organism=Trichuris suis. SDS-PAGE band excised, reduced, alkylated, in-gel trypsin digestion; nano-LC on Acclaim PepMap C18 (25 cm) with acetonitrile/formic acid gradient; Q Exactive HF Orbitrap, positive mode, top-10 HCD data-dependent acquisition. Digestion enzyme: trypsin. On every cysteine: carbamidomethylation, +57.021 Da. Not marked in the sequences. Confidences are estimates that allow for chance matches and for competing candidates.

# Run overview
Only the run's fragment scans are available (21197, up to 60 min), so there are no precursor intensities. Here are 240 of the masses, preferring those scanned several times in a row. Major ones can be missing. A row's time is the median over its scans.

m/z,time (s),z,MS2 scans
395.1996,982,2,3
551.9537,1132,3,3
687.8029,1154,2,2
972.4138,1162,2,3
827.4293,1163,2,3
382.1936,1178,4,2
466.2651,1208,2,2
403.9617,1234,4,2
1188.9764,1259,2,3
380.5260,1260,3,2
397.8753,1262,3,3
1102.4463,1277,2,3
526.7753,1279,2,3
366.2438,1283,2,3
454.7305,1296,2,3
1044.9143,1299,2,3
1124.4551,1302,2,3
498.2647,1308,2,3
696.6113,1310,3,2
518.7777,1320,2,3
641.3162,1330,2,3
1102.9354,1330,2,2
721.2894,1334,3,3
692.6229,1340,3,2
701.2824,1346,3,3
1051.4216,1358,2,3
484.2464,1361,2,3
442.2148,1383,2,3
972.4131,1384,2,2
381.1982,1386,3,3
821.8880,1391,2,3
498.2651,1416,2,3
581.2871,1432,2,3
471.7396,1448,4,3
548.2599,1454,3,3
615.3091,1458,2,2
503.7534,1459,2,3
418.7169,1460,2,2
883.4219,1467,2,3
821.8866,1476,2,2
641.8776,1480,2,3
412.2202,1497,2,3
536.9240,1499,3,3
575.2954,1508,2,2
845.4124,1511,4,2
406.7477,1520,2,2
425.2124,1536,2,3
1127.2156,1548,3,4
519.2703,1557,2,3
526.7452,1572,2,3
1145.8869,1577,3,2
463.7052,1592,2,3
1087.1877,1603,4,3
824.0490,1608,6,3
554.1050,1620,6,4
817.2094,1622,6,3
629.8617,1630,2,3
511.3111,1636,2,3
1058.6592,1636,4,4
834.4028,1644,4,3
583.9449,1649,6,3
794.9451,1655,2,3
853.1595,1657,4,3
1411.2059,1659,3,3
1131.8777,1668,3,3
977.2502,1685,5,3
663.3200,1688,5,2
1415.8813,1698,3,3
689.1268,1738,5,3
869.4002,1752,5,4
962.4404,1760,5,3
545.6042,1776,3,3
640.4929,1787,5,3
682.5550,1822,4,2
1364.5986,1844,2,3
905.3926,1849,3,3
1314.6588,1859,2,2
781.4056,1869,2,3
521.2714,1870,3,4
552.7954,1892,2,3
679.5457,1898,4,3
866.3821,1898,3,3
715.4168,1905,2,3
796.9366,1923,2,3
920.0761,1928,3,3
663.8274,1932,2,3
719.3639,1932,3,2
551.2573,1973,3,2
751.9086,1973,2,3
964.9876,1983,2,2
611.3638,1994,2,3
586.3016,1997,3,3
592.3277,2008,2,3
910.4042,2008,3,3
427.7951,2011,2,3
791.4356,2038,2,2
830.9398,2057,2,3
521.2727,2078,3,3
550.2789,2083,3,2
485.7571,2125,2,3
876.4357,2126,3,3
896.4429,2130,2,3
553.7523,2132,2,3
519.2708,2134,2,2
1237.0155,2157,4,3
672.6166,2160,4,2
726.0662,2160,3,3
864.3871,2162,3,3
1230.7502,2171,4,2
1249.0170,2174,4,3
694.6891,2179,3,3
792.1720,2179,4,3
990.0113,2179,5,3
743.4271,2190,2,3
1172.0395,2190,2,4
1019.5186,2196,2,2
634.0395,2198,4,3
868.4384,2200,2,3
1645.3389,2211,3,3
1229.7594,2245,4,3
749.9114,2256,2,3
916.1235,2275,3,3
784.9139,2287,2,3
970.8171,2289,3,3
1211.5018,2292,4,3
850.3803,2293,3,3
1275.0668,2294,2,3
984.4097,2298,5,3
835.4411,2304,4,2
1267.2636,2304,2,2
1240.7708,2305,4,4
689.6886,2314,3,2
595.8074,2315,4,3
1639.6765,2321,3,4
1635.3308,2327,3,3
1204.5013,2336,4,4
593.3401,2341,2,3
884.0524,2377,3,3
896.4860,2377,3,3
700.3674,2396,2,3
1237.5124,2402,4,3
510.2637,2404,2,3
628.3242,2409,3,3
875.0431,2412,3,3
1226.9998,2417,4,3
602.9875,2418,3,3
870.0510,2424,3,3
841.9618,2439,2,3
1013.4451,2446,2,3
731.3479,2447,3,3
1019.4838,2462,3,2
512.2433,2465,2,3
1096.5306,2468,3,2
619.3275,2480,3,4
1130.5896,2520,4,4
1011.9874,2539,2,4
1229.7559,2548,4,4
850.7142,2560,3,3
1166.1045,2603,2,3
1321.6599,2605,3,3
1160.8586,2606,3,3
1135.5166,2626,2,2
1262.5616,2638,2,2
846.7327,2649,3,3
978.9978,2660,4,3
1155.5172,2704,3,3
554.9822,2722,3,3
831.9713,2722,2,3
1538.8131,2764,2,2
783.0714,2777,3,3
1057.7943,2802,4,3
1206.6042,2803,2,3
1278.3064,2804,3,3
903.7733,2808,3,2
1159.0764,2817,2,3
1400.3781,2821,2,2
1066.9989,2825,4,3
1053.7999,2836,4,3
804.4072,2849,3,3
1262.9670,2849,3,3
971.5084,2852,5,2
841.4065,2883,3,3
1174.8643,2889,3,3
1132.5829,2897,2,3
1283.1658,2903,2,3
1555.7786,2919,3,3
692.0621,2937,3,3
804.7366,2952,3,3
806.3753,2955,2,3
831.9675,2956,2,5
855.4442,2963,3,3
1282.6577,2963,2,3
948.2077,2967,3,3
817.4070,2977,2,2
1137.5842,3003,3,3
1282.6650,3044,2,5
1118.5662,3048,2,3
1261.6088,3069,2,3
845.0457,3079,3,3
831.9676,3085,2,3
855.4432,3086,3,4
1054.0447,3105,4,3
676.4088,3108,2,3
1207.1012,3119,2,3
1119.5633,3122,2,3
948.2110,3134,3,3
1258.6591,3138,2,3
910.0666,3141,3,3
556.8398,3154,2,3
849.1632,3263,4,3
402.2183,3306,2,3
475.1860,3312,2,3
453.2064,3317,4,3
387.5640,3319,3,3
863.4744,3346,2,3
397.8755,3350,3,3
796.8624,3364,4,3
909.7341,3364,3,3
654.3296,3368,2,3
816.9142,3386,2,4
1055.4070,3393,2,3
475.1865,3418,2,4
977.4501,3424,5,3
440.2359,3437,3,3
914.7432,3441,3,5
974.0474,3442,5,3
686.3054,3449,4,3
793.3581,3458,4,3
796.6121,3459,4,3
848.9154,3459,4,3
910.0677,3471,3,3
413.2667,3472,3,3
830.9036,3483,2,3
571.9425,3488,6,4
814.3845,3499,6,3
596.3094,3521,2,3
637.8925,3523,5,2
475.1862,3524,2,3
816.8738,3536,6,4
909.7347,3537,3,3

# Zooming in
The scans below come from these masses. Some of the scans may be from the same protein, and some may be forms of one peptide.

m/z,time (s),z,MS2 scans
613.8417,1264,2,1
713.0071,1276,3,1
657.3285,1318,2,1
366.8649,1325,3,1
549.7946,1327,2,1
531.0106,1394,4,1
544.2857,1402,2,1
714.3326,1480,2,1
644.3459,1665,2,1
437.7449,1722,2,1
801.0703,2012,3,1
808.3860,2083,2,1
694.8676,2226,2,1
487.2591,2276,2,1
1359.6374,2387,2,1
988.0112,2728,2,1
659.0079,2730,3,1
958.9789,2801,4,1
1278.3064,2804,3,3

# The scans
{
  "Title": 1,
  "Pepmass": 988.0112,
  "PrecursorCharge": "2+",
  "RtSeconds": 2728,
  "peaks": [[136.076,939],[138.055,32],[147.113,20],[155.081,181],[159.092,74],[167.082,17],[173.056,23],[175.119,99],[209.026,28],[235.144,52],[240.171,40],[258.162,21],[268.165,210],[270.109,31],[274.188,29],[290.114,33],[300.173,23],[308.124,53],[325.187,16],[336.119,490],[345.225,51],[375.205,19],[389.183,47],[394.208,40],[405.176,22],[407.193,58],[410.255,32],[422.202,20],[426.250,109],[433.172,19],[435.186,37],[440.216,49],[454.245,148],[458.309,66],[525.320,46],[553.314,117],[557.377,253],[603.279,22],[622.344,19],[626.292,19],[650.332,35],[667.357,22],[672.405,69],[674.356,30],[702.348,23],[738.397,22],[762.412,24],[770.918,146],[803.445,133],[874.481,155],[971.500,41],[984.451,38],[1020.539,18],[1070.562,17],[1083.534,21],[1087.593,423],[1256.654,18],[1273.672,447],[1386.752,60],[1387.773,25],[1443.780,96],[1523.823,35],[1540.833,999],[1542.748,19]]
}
Leading candidate: GDYVPGLWVNAMDVLAVR
Posterior probability: 0.99
Not ruled out: -
Explained peaks: y1 (175.119) | y2 (274.188) | y3 (345.225) | y4 (458.309) | y5 (557.377) | y6 (672.405) | y7 (803.445) | y8 (874.481) | y10 (1087.593) | y11 (1273.672) | y12 (1386.752) | y13 (1443.780) | y14 (1540.833) | y14(2+) (770.918) | b2 (173.056) | b3 (336.119) | b4 (435.186) | b7 (702.348) | y9-NH3 (971.500) | y10-NH3 (1070.562) | y11-NH3 (1256.654) | y14-NH3(2+) (762.412) | b10-H2O (1083.534) | a3 (308.124) | a4 (407.193) | a7 (674.356) | int PG (155.081) | int PGL (268.165) | int LW (300.173) | int PGLW (454.245) | int PGLWV (553.314) | int PGLWVN (667.357) | immonium Y (136.076) | immonium W (159.092)

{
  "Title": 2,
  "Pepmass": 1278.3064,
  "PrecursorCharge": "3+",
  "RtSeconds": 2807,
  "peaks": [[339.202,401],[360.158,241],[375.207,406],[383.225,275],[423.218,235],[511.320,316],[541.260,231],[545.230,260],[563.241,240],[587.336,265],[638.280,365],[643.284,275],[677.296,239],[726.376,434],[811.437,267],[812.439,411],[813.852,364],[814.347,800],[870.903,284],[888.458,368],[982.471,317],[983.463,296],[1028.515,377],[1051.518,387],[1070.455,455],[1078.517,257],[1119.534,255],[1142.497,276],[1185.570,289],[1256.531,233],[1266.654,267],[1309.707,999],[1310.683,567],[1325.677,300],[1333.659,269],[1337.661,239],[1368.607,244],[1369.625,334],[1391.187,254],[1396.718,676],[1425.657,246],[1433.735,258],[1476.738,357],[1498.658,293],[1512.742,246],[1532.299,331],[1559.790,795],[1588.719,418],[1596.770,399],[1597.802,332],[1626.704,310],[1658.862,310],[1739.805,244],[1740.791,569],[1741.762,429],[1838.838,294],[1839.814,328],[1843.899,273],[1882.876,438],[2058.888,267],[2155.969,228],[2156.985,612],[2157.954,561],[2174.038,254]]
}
Leading candidate: NTIETALAEALKDPEPPLDLLYCDVYAETPMAIR
Posterior probability: 0.60
Not ruled out: none of these [0.40]
Explained peaks: y5 (587.336) | y8 (888.458) | y9 (1051.518) | y12 (1425.657) | y13 (1588.719) | b5-H2O (541.260) | b7-NH3 (726.376) | b24-NH3(2+) (1333.659)

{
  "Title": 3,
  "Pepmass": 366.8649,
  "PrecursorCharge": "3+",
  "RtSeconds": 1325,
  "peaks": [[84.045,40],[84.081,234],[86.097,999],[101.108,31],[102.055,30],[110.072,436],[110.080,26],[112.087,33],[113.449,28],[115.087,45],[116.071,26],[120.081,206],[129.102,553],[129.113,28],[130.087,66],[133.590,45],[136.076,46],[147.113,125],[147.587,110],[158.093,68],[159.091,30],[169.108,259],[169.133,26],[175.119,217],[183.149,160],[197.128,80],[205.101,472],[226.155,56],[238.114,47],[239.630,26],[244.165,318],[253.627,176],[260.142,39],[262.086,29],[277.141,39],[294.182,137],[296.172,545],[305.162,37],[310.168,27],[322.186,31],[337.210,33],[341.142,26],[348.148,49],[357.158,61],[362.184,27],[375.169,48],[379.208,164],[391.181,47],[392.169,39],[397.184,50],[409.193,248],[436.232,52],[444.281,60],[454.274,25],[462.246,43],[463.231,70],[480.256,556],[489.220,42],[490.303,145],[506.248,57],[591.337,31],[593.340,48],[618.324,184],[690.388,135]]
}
Leading candidate: HRDPITGFR
Posterior probability: 0.99
Not ruled out: -
Explained peaks: y1 (175.119) | y2 (322.186) | y3 (379.208) | y4 (480.256) | y5 (593.340) | y6 (690.388) | b2(2+) (147.587) | b3 (409.193) | b3(2+) (205.101) | b4 (506.248) | b4(2+) (253.627) | b5(2+) (310.168) | y1-NH3 (158.093) | y2-NH3 (305.162) | y3-NH3 (362.184) | y4-H2O (462.246) | y4-NH3 (463.231) | b2-NH3 (277.141) | b3-H2O (391.181) | b3-NH3 (392.169) | b4-NH3 (489.220) | immonium L/I (86.097) | immonium H (110.072) | immonium R-NH3 (112.087) | immonium F (120.081) | immonium R (129.113)

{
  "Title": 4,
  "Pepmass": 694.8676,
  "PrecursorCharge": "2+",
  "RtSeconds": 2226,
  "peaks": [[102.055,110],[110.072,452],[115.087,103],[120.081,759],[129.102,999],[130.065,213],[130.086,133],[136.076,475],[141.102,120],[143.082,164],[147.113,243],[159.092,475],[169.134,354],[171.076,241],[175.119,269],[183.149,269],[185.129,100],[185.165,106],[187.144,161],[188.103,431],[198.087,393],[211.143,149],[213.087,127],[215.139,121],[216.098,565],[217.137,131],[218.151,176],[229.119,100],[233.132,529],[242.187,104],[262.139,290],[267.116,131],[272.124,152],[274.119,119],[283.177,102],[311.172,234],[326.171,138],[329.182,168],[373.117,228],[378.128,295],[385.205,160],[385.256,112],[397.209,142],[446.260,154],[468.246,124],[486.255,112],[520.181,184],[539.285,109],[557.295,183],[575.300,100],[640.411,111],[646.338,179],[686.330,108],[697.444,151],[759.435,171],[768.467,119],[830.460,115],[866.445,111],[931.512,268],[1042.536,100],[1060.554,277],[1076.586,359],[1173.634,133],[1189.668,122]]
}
Leading candidate: NTIETALAEALKD
Posterior probability: 0.99
Not ruled out: -
Explained peaks: y2 (262.139) | y4 (446.260) | y5 (575.300) | y6 (646.338) | y7 (759.435) | y8 (830.460) | y9 (931.512) | y10 (1060.554) | y11 (1173.634) | b2 (216.098) | b3 (329.182) | y5-H2O (557.295) | y10-H2O (1042.536) | b2-H2O (198.087) | b3-H2O (311.172) | a2 (188.103) | int AEA (272.124) | int ALAE (385.205) | immonium E (102.055)

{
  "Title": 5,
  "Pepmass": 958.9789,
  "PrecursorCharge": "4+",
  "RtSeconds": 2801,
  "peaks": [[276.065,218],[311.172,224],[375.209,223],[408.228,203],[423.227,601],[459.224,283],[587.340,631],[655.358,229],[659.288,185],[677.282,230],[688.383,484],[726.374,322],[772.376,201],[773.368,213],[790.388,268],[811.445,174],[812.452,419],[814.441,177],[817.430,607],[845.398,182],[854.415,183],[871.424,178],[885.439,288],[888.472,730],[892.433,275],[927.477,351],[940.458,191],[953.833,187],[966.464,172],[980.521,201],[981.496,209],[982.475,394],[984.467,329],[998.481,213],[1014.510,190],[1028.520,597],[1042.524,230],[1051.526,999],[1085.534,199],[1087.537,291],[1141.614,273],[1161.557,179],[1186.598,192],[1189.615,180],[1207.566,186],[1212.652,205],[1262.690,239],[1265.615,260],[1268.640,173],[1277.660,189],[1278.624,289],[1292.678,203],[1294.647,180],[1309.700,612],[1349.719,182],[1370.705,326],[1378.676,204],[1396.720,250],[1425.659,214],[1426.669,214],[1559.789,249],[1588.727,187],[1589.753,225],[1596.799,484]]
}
Leading candidate: NTIETALAEALKDPEPPLDLLYCDVYAETPMAIR
Posterior probability: 0.90
Not ruled out: -
Explained peaks: y5 (587.340) | y6 (688.383) | y7 (817.430) | y8 (888.472) | y9 (1051.526) | y11 (1265.615) | y12 (1425.659) | y13 (1588.727) | y24(3+) (940.458) | b8 (814.441) | b10 (1014.510) | b13 (1370.705) | b15 (1596.799) | y8-NH3 (871.424) | b3-H2O (311.172) | b7-NH3 (726.374) | b15-NH3(2+) (790.388) | int PPLD (423.227) | y12 iso1 (1426.669)

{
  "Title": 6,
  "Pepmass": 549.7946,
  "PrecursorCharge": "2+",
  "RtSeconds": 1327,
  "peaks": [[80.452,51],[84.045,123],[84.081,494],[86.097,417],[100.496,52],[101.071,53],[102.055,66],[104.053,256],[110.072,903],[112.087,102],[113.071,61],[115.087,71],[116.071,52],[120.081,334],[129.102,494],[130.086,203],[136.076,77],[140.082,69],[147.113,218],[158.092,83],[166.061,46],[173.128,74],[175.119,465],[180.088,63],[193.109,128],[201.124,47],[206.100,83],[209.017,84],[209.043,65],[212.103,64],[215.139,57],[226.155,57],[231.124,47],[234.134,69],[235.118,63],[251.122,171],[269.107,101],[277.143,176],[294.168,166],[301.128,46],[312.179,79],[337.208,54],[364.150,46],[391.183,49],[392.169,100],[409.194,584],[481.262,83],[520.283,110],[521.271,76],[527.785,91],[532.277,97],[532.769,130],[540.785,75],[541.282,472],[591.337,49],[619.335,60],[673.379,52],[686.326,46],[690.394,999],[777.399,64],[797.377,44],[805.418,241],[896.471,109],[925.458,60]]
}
The same neutral mass as scan 3, in a different charge state and at about the same time. Recurring here: that scan's b3, y1 and y6.
Leading candidate: HRDPITGFR
Posterior probability: 0.99
Not ruled out: -
Explained peaks: y1 (175.119) | y6 (690.394) | y7 (805.418) | y8(2+) (481.262) | b2 (294.168) | b3 (409.194) | b5 (619.335) | b7 (777.399) | y1-NH3 (158.092) | b2-NH3 (277.143) | b3-H2O (391.183) | b3-NH3 (392.169) | a5 (591.337) | prec-H2O(2+) (540.785) | prec-NH3(2+) (541.282) | int IT (215.139) | immonium L/I (86.097) | immonium H (110.072) | immonium R-NH3 (112.087) | immonium F (120.081)

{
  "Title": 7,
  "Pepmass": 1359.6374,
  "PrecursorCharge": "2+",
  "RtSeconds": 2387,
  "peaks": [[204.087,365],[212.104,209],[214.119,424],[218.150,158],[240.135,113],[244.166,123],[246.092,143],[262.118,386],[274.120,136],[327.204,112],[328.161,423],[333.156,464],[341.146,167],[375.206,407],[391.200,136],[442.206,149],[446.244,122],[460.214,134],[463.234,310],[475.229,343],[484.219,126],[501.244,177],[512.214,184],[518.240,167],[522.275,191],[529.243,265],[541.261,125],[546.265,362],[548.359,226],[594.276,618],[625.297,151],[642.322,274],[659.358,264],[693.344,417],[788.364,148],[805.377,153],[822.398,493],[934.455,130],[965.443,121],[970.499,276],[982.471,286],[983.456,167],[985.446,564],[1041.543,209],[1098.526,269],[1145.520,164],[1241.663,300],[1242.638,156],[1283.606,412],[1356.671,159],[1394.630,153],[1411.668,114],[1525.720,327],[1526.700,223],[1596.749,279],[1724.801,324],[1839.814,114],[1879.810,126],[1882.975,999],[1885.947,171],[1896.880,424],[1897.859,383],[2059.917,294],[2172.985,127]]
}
Leading candidate: NVNFALYGDGAANQGQIYEVMNMAK
Posterior probability: 0.99
Not ruled out: -
Explained peaks: y2 (218.150) | y4 (463.234) | y5 (594.276) | y6 (693.344) | y7 (822.398) | y8 (985.446) | y9 (1098.526) | y11 (1283.606) | y12 (1411.668) | y13 (1525.720) | y14 (1596.749) | y16 (1724.801) | y17 (1839.814) | y19 (2059.917) | y20 (2172.985) | b2 (214.119) | b3 (328.161) | b4 (475.229) | b5 (546.265) | b6 (659.358) | b18 (1896.880) | y12-NH3 (1394.630) | y18-NH3 (1879.810) | b5-NH3 (529.243) | b6-NH3 (642.322) | b7-NH3 (805.377) | int MN (246.092) | int NF (262.118) | int NFA (333.156)

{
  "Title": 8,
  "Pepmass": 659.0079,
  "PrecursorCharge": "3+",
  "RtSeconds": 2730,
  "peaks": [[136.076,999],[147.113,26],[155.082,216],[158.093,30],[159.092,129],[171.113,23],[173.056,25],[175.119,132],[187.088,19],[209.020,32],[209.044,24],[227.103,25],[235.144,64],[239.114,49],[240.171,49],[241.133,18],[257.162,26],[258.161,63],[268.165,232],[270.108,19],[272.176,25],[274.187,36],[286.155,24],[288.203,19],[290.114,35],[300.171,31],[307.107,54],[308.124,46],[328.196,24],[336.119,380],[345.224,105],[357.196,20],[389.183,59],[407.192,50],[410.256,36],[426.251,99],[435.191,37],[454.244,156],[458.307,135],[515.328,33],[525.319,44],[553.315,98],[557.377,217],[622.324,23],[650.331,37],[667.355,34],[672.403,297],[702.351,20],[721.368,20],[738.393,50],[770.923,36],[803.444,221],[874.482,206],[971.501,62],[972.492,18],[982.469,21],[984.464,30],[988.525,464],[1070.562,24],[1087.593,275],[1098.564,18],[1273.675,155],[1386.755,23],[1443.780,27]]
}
The same neutral mass as scan 1, in a different charge state and at about the same time. The peaks in common include scan 1's y6, y7, y8, y10, y11, y12, y13 and y14(2+).
Leading candidate: GDYVPGLWVNAMDVLAVR
Posterior probability: 0.99
Not ruled out: -
Explained peaks: y1 (175.119) | y2 (274.187) | y3 (345.224) | y4 (458.307) | y5 (557.377) | y6 (672.403) | y7 (803.444) | y8 (874.482) | y9 (988.525) | y10 (1087.593) | y11 (1273.675) | y12 (1386.755) | y13 (1443.780) | y14(2+) (770.923) | b2 (173.056) | b3 (336.119) | b4 (435.191) | b7 (702.351) | y1-NH3 (158.093) | y2-NH3 (257.162) | y3-NH3 (328.196) | y9-NH3 (971.501) | y10-NH3 (1070.562) | a3 (308.124) | a4 (407.192) | int PG (155.082) | int GL (171.113) | int WV-CO (258.161) | int PGL (268.165) | int LW-CO (272.176) | int WV (286.155) | int LW (300.171) | int PGLW (454.244) | int PGLWV (553.315) | int PGLWVN (667.355) | immonium Y (136.076) | immonium W (159.092)

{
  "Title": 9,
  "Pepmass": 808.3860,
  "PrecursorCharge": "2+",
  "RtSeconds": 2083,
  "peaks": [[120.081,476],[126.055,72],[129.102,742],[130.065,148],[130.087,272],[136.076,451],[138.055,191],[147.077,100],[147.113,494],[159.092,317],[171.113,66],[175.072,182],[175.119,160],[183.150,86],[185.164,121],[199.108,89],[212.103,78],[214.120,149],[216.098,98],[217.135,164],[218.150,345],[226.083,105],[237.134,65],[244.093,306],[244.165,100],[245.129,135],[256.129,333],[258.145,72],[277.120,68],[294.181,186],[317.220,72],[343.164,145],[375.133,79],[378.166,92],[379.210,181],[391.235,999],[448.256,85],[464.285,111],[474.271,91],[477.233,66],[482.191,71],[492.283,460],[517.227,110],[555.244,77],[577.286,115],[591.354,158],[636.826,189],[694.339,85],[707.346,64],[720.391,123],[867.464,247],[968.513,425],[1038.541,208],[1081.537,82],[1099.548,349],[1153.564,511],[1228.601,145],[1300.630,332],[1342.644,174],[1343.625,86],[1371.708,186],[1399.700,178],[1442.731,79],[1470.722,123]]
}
Leading candidate: SSVNEMTFEVTPFK
Posterior probability: 0.99
Not ruled out: -
Explained peaks: y1 (147.113) | y2 (294.181) | y3 (391.235) | y4 (492.283) | y5 (591.354) | y6 (720.391) | y7 (867.464) | y8 (968.513) | y9 (1099.548) | y10 (1228.601) | y11 (1342.644) | b2 (175.072) | b5 (517.227) | y1-H2O (129.102) | y1-NH3 (130.087) | y4-H2O (474.271) | y9-H2O (1081.537) | b3-H2O (256.129) | a2 (147.077) | int TP-CO (171.113) | int TP (199.108) | int VN (214.120) | int NE-CO (216.098) | int PF-CO (217.135) | int NE-H2O (226.083) | int NE (244.093) | int PF (245.129) | int FE (277.120) | int VNE (343.164) | int NEM (375.133) | int TFE (378.166) | int TFEV (477.233) | immonium F (120.081)

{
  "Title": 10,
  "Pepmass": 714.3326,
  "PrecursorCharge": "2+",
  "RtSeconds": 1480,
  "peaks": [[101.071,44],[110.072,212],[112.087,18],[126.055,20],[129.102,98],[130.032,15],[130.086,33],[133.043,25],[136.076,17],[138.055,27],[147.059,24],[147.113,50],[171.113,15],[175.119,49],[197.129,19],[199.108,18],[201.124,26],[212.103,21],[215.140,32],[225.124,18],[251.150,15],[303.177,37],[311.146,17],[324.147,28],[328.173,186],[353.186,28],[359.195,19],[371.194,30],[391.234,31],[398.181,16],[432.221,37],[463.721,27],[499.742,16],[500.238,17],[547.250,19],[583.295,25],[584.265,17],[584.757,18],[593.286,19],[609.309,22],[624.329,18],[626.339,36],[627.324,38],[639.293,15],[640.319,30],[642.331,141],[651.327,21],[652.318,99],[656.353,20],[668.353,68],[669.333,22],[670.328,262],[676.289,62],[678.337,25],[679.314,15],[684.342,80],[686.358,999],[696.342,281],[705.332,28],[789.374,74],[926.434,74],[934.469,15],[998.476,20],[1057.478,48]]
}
Leading candidate: ELQMHIEDEQR
Posterior probability: 0.99
Not ruled out: -
Explained peaks: y1 (175.119) | y2 (303.177) | y3 (432.221) | y4 (547.250) | y5 (676.289) | y6 (789.374) | y7 (926.434) | y7(2+) (463.721) | y8 (1057.478) | b3 (371.194) | b5 (639.293) | y9-H2O(2+) (584.265) | y9-NH3(2+) (584.757) | b2-H2O (225.124) | b3-H2O (353.186) | b5-H2O(2+) (311.146) | a2 (215.140) | prec-H2O(2+) (705.332) | immonium Q (101.071) | immonium H (110.072) | immonium R-NH3 (112.087)

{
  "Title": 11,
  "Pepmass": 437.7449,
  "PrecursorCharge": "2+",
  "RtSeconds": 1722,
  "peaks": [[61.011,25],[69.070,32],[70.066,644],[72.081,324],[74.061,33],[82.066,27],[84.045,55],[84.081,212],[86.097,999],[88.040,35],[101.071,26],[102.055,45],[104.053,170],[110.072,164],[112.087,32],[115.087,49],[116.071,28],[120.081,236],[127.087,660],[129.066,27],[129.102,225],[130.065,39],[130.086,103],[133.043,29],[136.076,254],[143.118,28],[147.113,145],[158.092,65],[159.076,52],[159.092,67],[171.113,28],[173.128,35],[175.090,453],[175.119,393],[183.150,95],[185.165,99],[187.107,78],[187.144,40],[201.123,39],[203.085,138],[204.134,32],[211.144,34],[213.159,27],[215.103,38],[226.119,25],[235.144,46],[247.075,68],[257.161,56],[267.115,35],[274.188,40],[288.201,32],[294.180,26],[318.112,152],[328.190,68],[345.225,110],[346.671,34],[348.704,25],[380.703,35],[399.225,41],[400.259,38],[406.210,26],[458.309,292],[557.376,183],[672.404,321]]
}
Relative to scan 8, this peptide measures about 1100.53 Da lighter. Recurring here: that scan's y1, y2, y3, y4, y5 and y6.
Leading candidate: AMDVLAVR
Posterior probability: 0.99
Not ruled out: -
Explained peaks: y1 (175.119) | y2 (274.188) | y3 (345.225) | y4 (458.309) | y5 (557.376) | y6 (672.404) | b2 (203.085) | b3 (318.112) | y1-NH3 (158.092) | y2-NH3 (257.161) | y6-NH3(2+) (328.190) | a2 (175.090) | int AV-CO (143.118) | int AV (171.113) | int VL-CO (185.165) | int DV-CO (187.107) | int VL (213.159) | int DV (215.103) | int MD (247.075) | int DVLA (399.225) | immonium V (72.081) | immonium L/I (86.097) | immonium D (88.040) | immonium M (104.053) | immonium R-NH3 (112.087)

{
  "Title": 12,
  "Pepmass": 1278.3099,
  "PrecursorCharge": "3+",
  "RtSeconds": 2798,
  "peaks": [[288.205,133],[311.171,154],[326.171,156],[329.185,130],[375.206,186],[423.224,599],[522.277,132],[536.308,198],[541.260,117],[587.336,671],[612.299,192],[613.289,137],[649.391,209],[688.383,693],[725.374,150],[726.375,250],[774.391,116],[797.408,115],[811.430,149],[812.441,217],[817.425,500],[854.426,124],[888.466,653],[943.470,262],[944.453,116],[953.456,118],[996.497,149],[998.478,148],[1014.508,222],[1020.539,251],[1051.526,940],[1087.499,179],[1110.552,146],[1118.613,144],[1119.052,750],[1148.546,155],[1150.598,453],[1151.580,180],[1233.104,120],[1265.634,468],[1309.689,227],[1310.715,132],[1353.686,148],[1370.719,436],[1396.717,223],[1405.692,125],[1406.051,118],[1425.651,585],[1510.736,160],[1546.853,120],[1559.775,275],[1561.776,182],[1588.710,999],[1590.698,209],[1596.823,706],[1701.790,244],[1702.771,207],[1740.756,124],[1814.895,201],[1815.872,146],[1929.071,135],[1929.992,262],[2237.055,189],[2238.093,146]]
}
Same neutral mass as scan 5, in a different charge state and at about the same time. Recurring here: scan 5's y5, y6, y7, y8, y9, y11, y12 and y13.
Leading candidate: NTIETALAEALKDPEPPLDLLYCDVYAETPMAIR
Posterior probability: 0.99
Not ruled out: -
Explained peaks: y2 (288.205) | y5 (587.336) | y6 (688.383) | y7 (817.425) | y8 (888.466) | y9 (1051.526) | y10 (1150.598) | y11 (1265.634) | y12 (1425.651) | y13 (1588.710) | y14 (1701.790) | y15 (1814.895) | y19 (2237.055) | y19(2+) (1119.052) | y23(2+) (1353.686) | b3 (329.185) | b9 (943.470) | b10 (1014.508) | b13 (1370.719) | b15 (1596.823) | b3-H2O (311.171) | b5-H2O (541.260) | b6-H2O (612.299) | b6-NH3 (613.289) | b7-H2O (725.374) | b7-NH3 (726.375) | b8-NH3 (797.408) | b10-H2O (996.497) | b11-NH3 (1110.552) | int PLD (326.171) | int PPLD (423.224) | int PPLDL (536.308) | int PPLDLL (649.391)

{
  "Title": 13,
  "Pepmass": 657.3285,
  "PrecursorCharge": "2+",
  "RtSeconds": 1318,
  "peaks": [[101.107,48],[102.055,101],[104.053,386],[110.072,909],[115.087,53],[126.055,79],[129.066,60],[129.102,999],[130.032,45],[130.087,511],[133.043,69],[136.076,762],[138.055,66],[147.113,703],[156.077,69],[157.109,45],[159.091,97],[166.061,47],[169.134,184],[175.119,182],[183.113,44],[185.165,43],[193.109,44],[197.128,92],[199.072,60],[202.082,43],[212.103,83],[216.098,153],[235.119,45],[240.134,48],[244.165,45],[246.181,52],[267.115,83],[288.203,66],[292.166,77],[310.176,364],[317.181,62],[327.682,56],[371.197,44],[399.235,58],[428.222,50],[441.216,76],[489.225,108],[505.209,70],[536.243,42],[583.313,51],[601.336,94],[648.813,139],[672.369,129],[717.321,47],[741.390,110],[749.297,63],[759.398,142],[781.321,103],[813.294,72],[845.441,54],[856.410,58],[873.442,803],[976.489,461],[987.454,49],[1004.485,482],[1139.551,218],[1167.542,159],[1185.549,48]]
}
Leading candidate: RLETTASNMYK
Posterior probability: 0.99
Not ruled out: -
Explained peaks: y1 (147.113) | y2 (310.176) | y3 (441.216) | b3 (399.235) | b5 (601.336) | b6 (672.369) | b7 (759.398) | b8 (873.442) | b9 (1004.485) | b10 (1167.542) | y1-H2O (129.102) | y1-NH3 (130.087) | y10-H2O (1139.551) | b5-H2O(2+) (292.166) | b6-H2O(2+) (327.682) | b7-H2O (741.390) | b7-H2O(2+) (371.197) | b8-NH3 (856.410) | b8-H2O(2+) (428.222) | b9-NH3 (987.454) | a9 (976.489) | prec-NH3(2+) (648.813) | int SN (202.082) | immonium K (101.107) | immonium E (102.055) | immonium M (104.053) | immonium Y (136.076)

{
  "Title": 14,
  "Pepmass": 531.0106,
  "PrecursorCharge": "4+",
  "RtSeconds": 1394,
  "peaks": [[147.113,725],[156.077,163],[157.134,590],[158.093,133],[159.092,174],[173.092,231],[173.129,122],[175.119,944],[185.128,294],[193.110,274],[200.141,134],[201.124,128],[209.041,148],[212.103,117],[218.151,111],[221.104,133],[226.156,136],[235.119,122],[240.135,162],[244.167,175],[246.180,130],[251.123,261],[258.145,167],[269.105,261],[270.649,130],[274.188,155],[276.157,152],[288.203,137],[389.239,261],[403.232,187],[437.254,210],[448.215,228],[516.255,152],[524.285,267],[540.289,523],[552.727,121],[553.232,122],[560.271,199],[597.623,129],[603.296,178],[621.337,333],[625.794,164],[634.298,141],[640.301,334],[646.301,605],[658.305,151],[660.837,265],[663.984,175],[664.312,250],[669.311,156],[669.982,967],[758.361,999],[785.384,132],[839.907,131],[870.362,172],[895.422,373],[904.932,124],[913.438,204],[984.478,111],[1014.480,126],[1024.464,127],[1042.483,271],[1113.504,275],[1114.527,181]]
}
Leading candidate: LAEELRQEQEHSMHVER
Posterior probability: 0.99
Not ruled out: -
Explained peaks: y1 (175.119) | y3 (403.232) | y4 (540.289) | y4(2+) (270.649) | y6 (758.361) | y7 (895.422) | y7(2+) (448.215) | y8 (1024.464) | y13(2+) (839.907) | y13(3+) (560.271) | y14(3+) (603.296) | y15(3+) (646.301) | y16(3+) (669.982) | b2 (185.128) | y1-NH3 (158.093) | a2 (157.134) | int MH (269.105)

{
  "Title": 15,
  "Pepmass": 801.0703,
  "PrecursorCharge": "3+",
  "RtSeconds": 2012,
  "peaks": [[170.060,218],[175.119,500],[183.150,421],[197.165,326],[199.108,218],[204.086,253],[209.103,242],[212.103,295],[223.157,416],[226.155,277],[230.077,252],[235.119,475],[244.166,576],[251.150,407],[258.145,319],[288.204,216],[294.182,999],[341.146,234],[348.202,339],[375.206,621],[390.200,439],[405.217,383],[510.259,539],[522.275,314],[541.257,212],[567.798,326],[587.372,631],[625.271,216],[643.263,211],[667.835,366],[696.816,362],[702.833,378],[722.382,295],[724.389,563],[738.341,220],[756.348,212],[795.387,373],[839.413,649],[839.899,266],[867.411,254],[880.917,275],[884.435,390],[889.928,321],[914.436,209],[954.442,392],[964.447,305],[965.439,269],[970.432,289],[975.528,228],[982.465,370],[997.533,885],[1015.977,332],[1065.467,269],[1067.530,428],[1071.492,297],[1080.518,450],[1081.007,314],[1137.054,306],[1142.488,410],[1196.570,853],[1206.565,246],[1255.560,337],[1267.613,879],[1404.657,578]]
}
Leading candidate: KLEGEQQALHAELDDTLSEFK
Posterior probability: 0.99
Not ruled out: -
Explained peaks: y2 (294.182) | y4 (510.259) | y6 (724.389) | y7 (839.413) | y8 (954.442) | y9 (1067.530) | y10 (1196.570) | y11 (1267.613) | y12 (1404.657) | y12(2+) (702.833) | y18(2+) (1015.977) | y19(2+) (1080.518) | y20(2+) (1137.054) | b8 (884.435) | b9 (997.533) | b10(2+) (567.798) | b12(2+) (667.835) | b16(2+) (889.928) | y3-H2O (405.217) | y16-NH3(2+) (914.436) | y19-H2O(2+) (1071.492) | b8-NH3 (867.411) | b16-H2O(2+) (880.917) | prec-NH3(3+) (795.387) | int HA (209.103) | int LH-CO (223.157) | int LH (251.150)

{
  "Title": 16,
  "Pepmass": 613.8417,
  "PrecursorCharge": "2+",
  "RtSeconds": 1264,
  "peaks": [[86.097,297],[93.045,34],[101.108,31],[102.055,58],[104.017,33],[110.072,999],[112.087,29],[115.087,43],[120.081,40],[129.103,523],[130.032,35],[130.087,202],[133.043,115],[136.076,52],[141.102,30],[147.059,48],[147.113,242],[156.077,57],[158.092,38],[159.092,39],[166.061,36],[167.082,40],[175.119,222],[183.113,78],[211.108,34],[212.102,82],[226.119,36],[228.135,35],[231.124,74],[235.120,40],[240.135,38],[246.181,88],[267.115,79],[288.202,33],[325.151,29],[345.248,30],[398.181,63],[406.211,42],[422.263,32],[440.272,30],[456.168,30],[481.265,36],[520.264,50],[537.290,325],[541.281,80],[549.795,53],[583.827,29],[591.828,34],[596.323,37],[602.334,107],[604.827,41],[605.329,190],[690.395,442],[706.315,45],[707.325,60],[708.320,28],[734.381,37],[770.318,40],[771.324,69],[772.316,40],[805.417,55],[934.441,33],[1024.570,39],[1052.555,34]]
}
Compared with scan 6, this peptide measures about 128.09 Da heavier. Recurring here: that scan's y1, y6, y7 and y8(2+). Moved by the same mass: scan 6's b2 to 422.263 (b3 here), b3 to 537.290 (b4 here).
Leading candidate: KHRDPITGFR
Posterior probability: 0.99
Not ruled out: -
Explained peaks: y1 (175.119) | y6 (690.395) | y7 (805.417) | y8(2+) (481.265) | y9(2+) (549.795) | b3 (422.263) | b4 (537.290) | b9 (1052.555) | y1-NH3 (158.092) | y9-NH3(2+) (541.281) | b4-NH3 (520.264) | a1 (101.108) | a9 (1024.570) | prec-NH3(2+) (605.329) | immonium L/I (86.097) | immonium H (110.072) | immonium R-NH3 (112.087) | immonium F (120.081)

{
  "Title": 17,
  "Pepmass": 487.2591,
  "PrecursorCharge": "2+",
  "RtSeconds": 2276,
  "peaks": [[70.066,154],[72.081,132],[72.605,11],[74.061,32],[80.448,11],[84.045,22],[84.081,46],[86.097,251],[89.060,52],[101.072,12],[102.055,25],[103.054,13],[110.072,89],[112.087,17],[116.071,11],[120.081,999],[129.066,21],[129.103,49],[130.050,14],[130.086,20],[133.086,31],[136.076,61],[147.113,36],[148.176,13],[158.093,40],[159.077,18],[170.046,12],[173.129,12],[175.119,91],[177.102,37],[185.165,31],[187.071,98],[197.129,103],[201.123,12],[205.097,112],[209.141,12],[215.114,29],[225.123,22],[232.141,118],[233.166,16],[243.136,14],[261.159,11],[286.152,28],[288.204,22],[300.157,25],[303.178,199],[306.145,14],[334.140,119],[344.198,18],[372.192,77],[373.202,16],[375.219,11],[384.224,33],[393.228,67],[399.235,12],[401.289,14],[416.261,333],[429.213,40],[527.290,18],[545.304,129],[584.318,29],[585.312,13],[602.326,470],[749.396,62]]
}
Leading candidate: (pyro)-QIFGELAGR
Posterior probability: 0.99
Not ruled out: -
Explained peaks: y1 (175.119) | y2 (232.141) | y3 (303.178) | y4 (416.261) | y5 (545.304) | y6 (602.326) | y7 (749.396) | b2 (225.123) | b3 (372.192) | b4 (429.213) | y1-NH3 (158.093) | y2-NH3 (215.114) | y3-NH3 (286.152) | y4-NH3 (399.235) | y5-H2O (527.290) | y6-H2O (584.318) | a1 (84.045) | a2 (197.129) | a3 (344.198) | int AG (129.066) | int GE-CO (159.077) | int FG-CO (177.102) | int GE (187.071) | int FG (205.097) | int IF-CO (233.166) | int EL (243.136) | int IF (261.159) | int GEL (300.157) | int FGE (334.140) | immonium L/I (86.097) | immonium Q (101.072) | immonium E (102.055) | immonium R-NH3 (112.087) | immonium F (120.081)

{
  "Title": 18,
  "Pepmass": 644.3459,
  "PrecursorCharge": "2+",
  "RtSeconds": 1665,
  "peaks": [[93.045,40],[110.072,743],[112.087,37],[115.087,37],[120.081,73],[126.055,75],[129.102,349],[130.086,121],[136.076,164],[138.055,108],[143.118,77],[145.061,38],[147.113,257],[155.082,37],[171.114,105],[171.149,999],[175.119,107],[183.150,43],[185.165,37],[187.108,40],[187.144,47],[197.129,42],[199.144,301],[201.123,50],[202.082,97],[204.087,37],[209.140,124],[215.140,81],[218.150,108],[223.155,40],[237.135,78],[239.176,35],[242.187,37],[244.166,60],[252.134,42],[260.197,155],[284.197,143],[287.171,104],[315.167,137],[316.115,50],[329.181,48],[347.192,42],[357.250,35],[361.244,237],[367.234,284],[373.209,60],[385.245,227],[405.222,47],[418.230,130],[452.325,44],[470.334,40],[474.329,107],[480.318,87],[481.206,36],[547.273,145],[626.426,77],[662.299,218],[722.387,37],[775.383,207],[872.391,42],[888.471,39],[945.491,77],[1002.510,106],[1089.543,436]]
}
Leading candidate: VVSGGLIDEAEAK
Posterior probability: 0.99
Not ruled out: -
Explained peaks: y1 (147.113) | y2 (218.150) | y3 (347.192) | y4 (418.230) | y5 (547.273) | y6 (662.299) | y7 (775.383) | y8 (888.471) | y9 (945.491) | y10 (1002.510) | y11 (1089.543) | b2 (199.144) | y1-H2O (129.102) | y1-NH3 (130.086) | y2-NH3 (201.123) | y3-H2O (329.181) | a2 (171.149) | int GL-CO (143.118) | int SG (145.061) | int GL (171.114) | int VS (187.108) | int SGG (202.082) | int GLI (284.197) | int SGGL (315.167) | int DEA (316.115)

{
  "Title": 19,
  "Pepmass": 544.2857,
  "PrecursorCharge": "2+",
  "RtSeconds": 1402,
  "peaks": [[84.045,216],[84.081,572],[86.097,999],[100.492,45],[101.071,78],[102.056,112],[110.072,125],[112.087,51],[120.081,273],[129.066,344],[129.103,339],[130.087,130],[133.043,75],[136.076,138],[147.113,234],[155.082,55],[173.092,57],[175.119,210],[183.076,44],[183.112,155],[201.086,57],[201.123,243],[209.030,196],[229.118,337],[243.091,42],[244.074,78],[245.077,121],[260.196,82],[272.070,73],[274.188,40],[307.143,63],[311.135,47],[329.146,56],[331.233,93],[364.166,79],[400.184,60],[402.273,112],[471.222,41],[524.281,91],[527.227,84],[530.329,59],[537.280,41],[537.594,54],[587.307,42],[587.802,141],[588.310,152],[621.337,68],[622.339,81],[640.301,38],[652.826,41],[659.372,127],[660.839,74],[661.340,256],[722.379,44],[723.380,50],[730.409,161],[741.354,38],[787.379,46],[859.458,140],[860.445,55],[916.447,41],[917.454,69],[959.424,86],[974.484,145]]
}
Leading candidate: LDEAEQAALK
Posterior probability: 0.99
Not ruled out: -
Explained peaks: y1 (147.113) | y2 (260.196) | y3 (331.233) | y4 (402.273) | y5 (530.329) | y6 (659.372) | y7 (730.409) | y8 (859.458) | y9 (974.484) | b2 (229.118) | y1-H2O (129.103) | y1-NH3 (130.087) | a2 (201.123) | int AEQ-H2O (311.135) | int AEQ (329.146) | int AEQA (400.184) | immonium E-H2O (84.045) | immonium K-NH3 (84.081) | immonium L/I (86.097) | immonium Q (101.071) | immonium E (102.056)
Likely also present: KGDFLYGCK, charge 2, m/z 544.27; its peaks: y2 (307.143) | y3 (364.166) | y4 (527.227) | y6 (787.379) | y8 (959.424)

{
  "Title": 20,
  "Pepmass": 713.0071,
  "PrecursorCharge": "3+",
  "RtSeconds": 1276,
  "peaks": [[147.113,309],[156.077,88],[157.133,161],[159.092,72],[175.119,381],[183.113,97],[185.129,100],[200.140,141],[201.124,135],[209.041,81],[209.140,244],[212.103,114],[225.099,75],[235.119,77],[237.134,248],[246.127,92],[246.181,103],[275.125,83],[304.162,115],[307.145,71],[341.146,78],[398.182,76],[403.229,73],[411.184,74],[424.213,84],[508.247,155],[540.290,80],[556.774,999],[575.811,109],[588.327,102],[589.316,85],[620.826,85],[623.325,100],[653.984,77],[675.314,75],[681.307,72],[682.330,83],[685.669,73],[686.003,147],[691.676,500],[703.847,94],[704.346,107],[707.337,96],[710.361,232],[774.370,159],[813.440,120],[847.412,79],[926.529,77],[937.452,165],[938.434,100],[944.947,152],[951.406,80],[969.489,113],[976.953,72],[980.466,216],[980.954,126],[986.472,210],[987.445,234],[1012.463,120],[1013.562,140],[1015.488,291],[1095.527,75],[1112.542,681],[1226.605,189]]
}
Against scan 14, the neutral mass is about 15.99 Da heavier. Shared peaks include that scan's b2, y1, y3 and y4. Moved by the same mass, divided by the ion's charge: that scan's y16(3+) to 675.314.
Leading candidate: LAEELRQEQEHSM(ox)HVER
Posterior probability: 0.99
Not ruled out: -
Explained peaks: y1 (175.119) | y2 (304.162) | y3 (403.229) | y4 (540.290) | y6 (774.370) | y15(2+) (976.953) | y16(2+) (1012.463) | y16(3+) (675.314) | b2 (185.129) | b8 (969.489) | b10 (1226.605) | b11(2+) (682.330) | y5-CH4SO (623.325) | y6-CH4SO (710.361) | y15-CH4SO(2+) (944.947) | y16-CH4SO(2+) (980.466) | a2 (157.133) | prec-CH4SO(3+) (691.676) | prec-NH3(3+) (707.337)
Likely also present: CIHSIGCPRPVK, charge 2, m/z 712.37; its peaks: y1 (147.113) | y2 (246.181) | b3 (411.184) | y7 (813.440) | y8 (926.529) | y9 (1013.562)

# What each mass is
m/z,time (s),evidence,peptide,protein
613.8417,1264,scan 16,KHRDPITGFR,Pyruvate dehydrogenase E1 component subunit alpha (A0A085NV20)
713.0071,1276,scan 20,LAEELRQEQEHSM(ox)HVER,Myosin-3 (A0A085MX24)
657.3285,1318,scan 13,RLETTASNMYK,Pyruvate dehydrogenase E1 component subunit alpha (A0A085NV20)
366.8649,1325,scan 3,HRDPITGFR,Pyruvate dehydrogenase E1 component subunit alpha (A0A085NV20)
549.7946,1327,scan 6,HRDPITGFR,Pyruvate dehydrogenase E1 component subunit alpha (A0A085NV20)
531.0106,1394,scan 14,LAEELRQEQEHSMHVER,Myosin-3 (A0A085MX24)
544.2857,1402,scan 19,LDEAEQAALK,Myosin-3 (A0A085MX24)
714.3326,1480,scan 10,ELQMHIEDEQR,Myosin-3 (A0A085MX24)
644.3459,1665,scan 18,VVSGGLIDEAEAK,Pyruvate dehydrogenase E1 component subunit alpha (A0A085NV20)
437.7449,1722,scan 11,AMDVLAVR,Pyruvate dehydrogenase E1 component subunit alpha (A0A085NV20)
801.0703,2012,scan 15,KLEGEQQALHAELDDTLSEFK,Myosin-3 (A0A085MX24)
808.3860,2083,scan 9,SSVNEMTFEVTPFK,Pyruvate dehydrogenase E1 component subunit alpha (A0A085NV20)
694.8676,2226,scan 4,NTIETALAEALKD,Pyruvate dehydrogenase E1 component subunit alpha (A0A085NV20)
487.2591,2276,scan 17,(pyro)-QIFGELAGR,Pyruvate dehydrogenase E1 component subunit alpha (A0A085NV20)
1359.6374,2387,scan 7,NVNFALYGDGAANQGQIYEVMNMAK,Pyruvate dehydrogenase E1 component subunit alpha (A0A085NV20)
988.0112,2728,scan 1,GDYVPGLWVNAMDVLAVR,Pyruvate dehydrogenase E1 component subunit alpha (A0A085NV20)
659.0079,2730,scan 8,GDYVPGLWVNAMDVLAVR,Pyruvate dehydrogenase E1 component subunit alpha (A0A085NV20)
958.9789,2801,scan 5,NTIETALAEALKDPEPPLDLLYCDVYAETPMAIR,Pyruvate dehydrogenase E1 component subunit alpha (A0A085NV20)
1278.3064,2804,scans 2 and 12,NTIETALAEALKDPEPPLDLLYCDVYAETPMAIR,Pyruvate dehydrogenase E1 component subunit alpha (A0A085NV20)

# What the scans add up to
- Scans 1, 3, 4, 5, 6, 7, 8, 9, 11, 12, 13, 16, 17 and 18: 11 peptides of Pyruvate dehydrogenase E1 component subunit alpha (M513_04600, A0A085NV20). These scans cover residues 23-36, 67-77, 127-135, 184-208, 242-259, 308-317, 320-332 and 340-373 of its 396 residues. Scan 2 may belong here too.
- Scans 10, 14, 15, 19 and 20: 4 peptides of Myosin-3 (M513_03222, A0A085MX24). These scans cover residues 1667-1677, 1744-1764, 1780-1796 and 1812-1821 of its 1975 residues.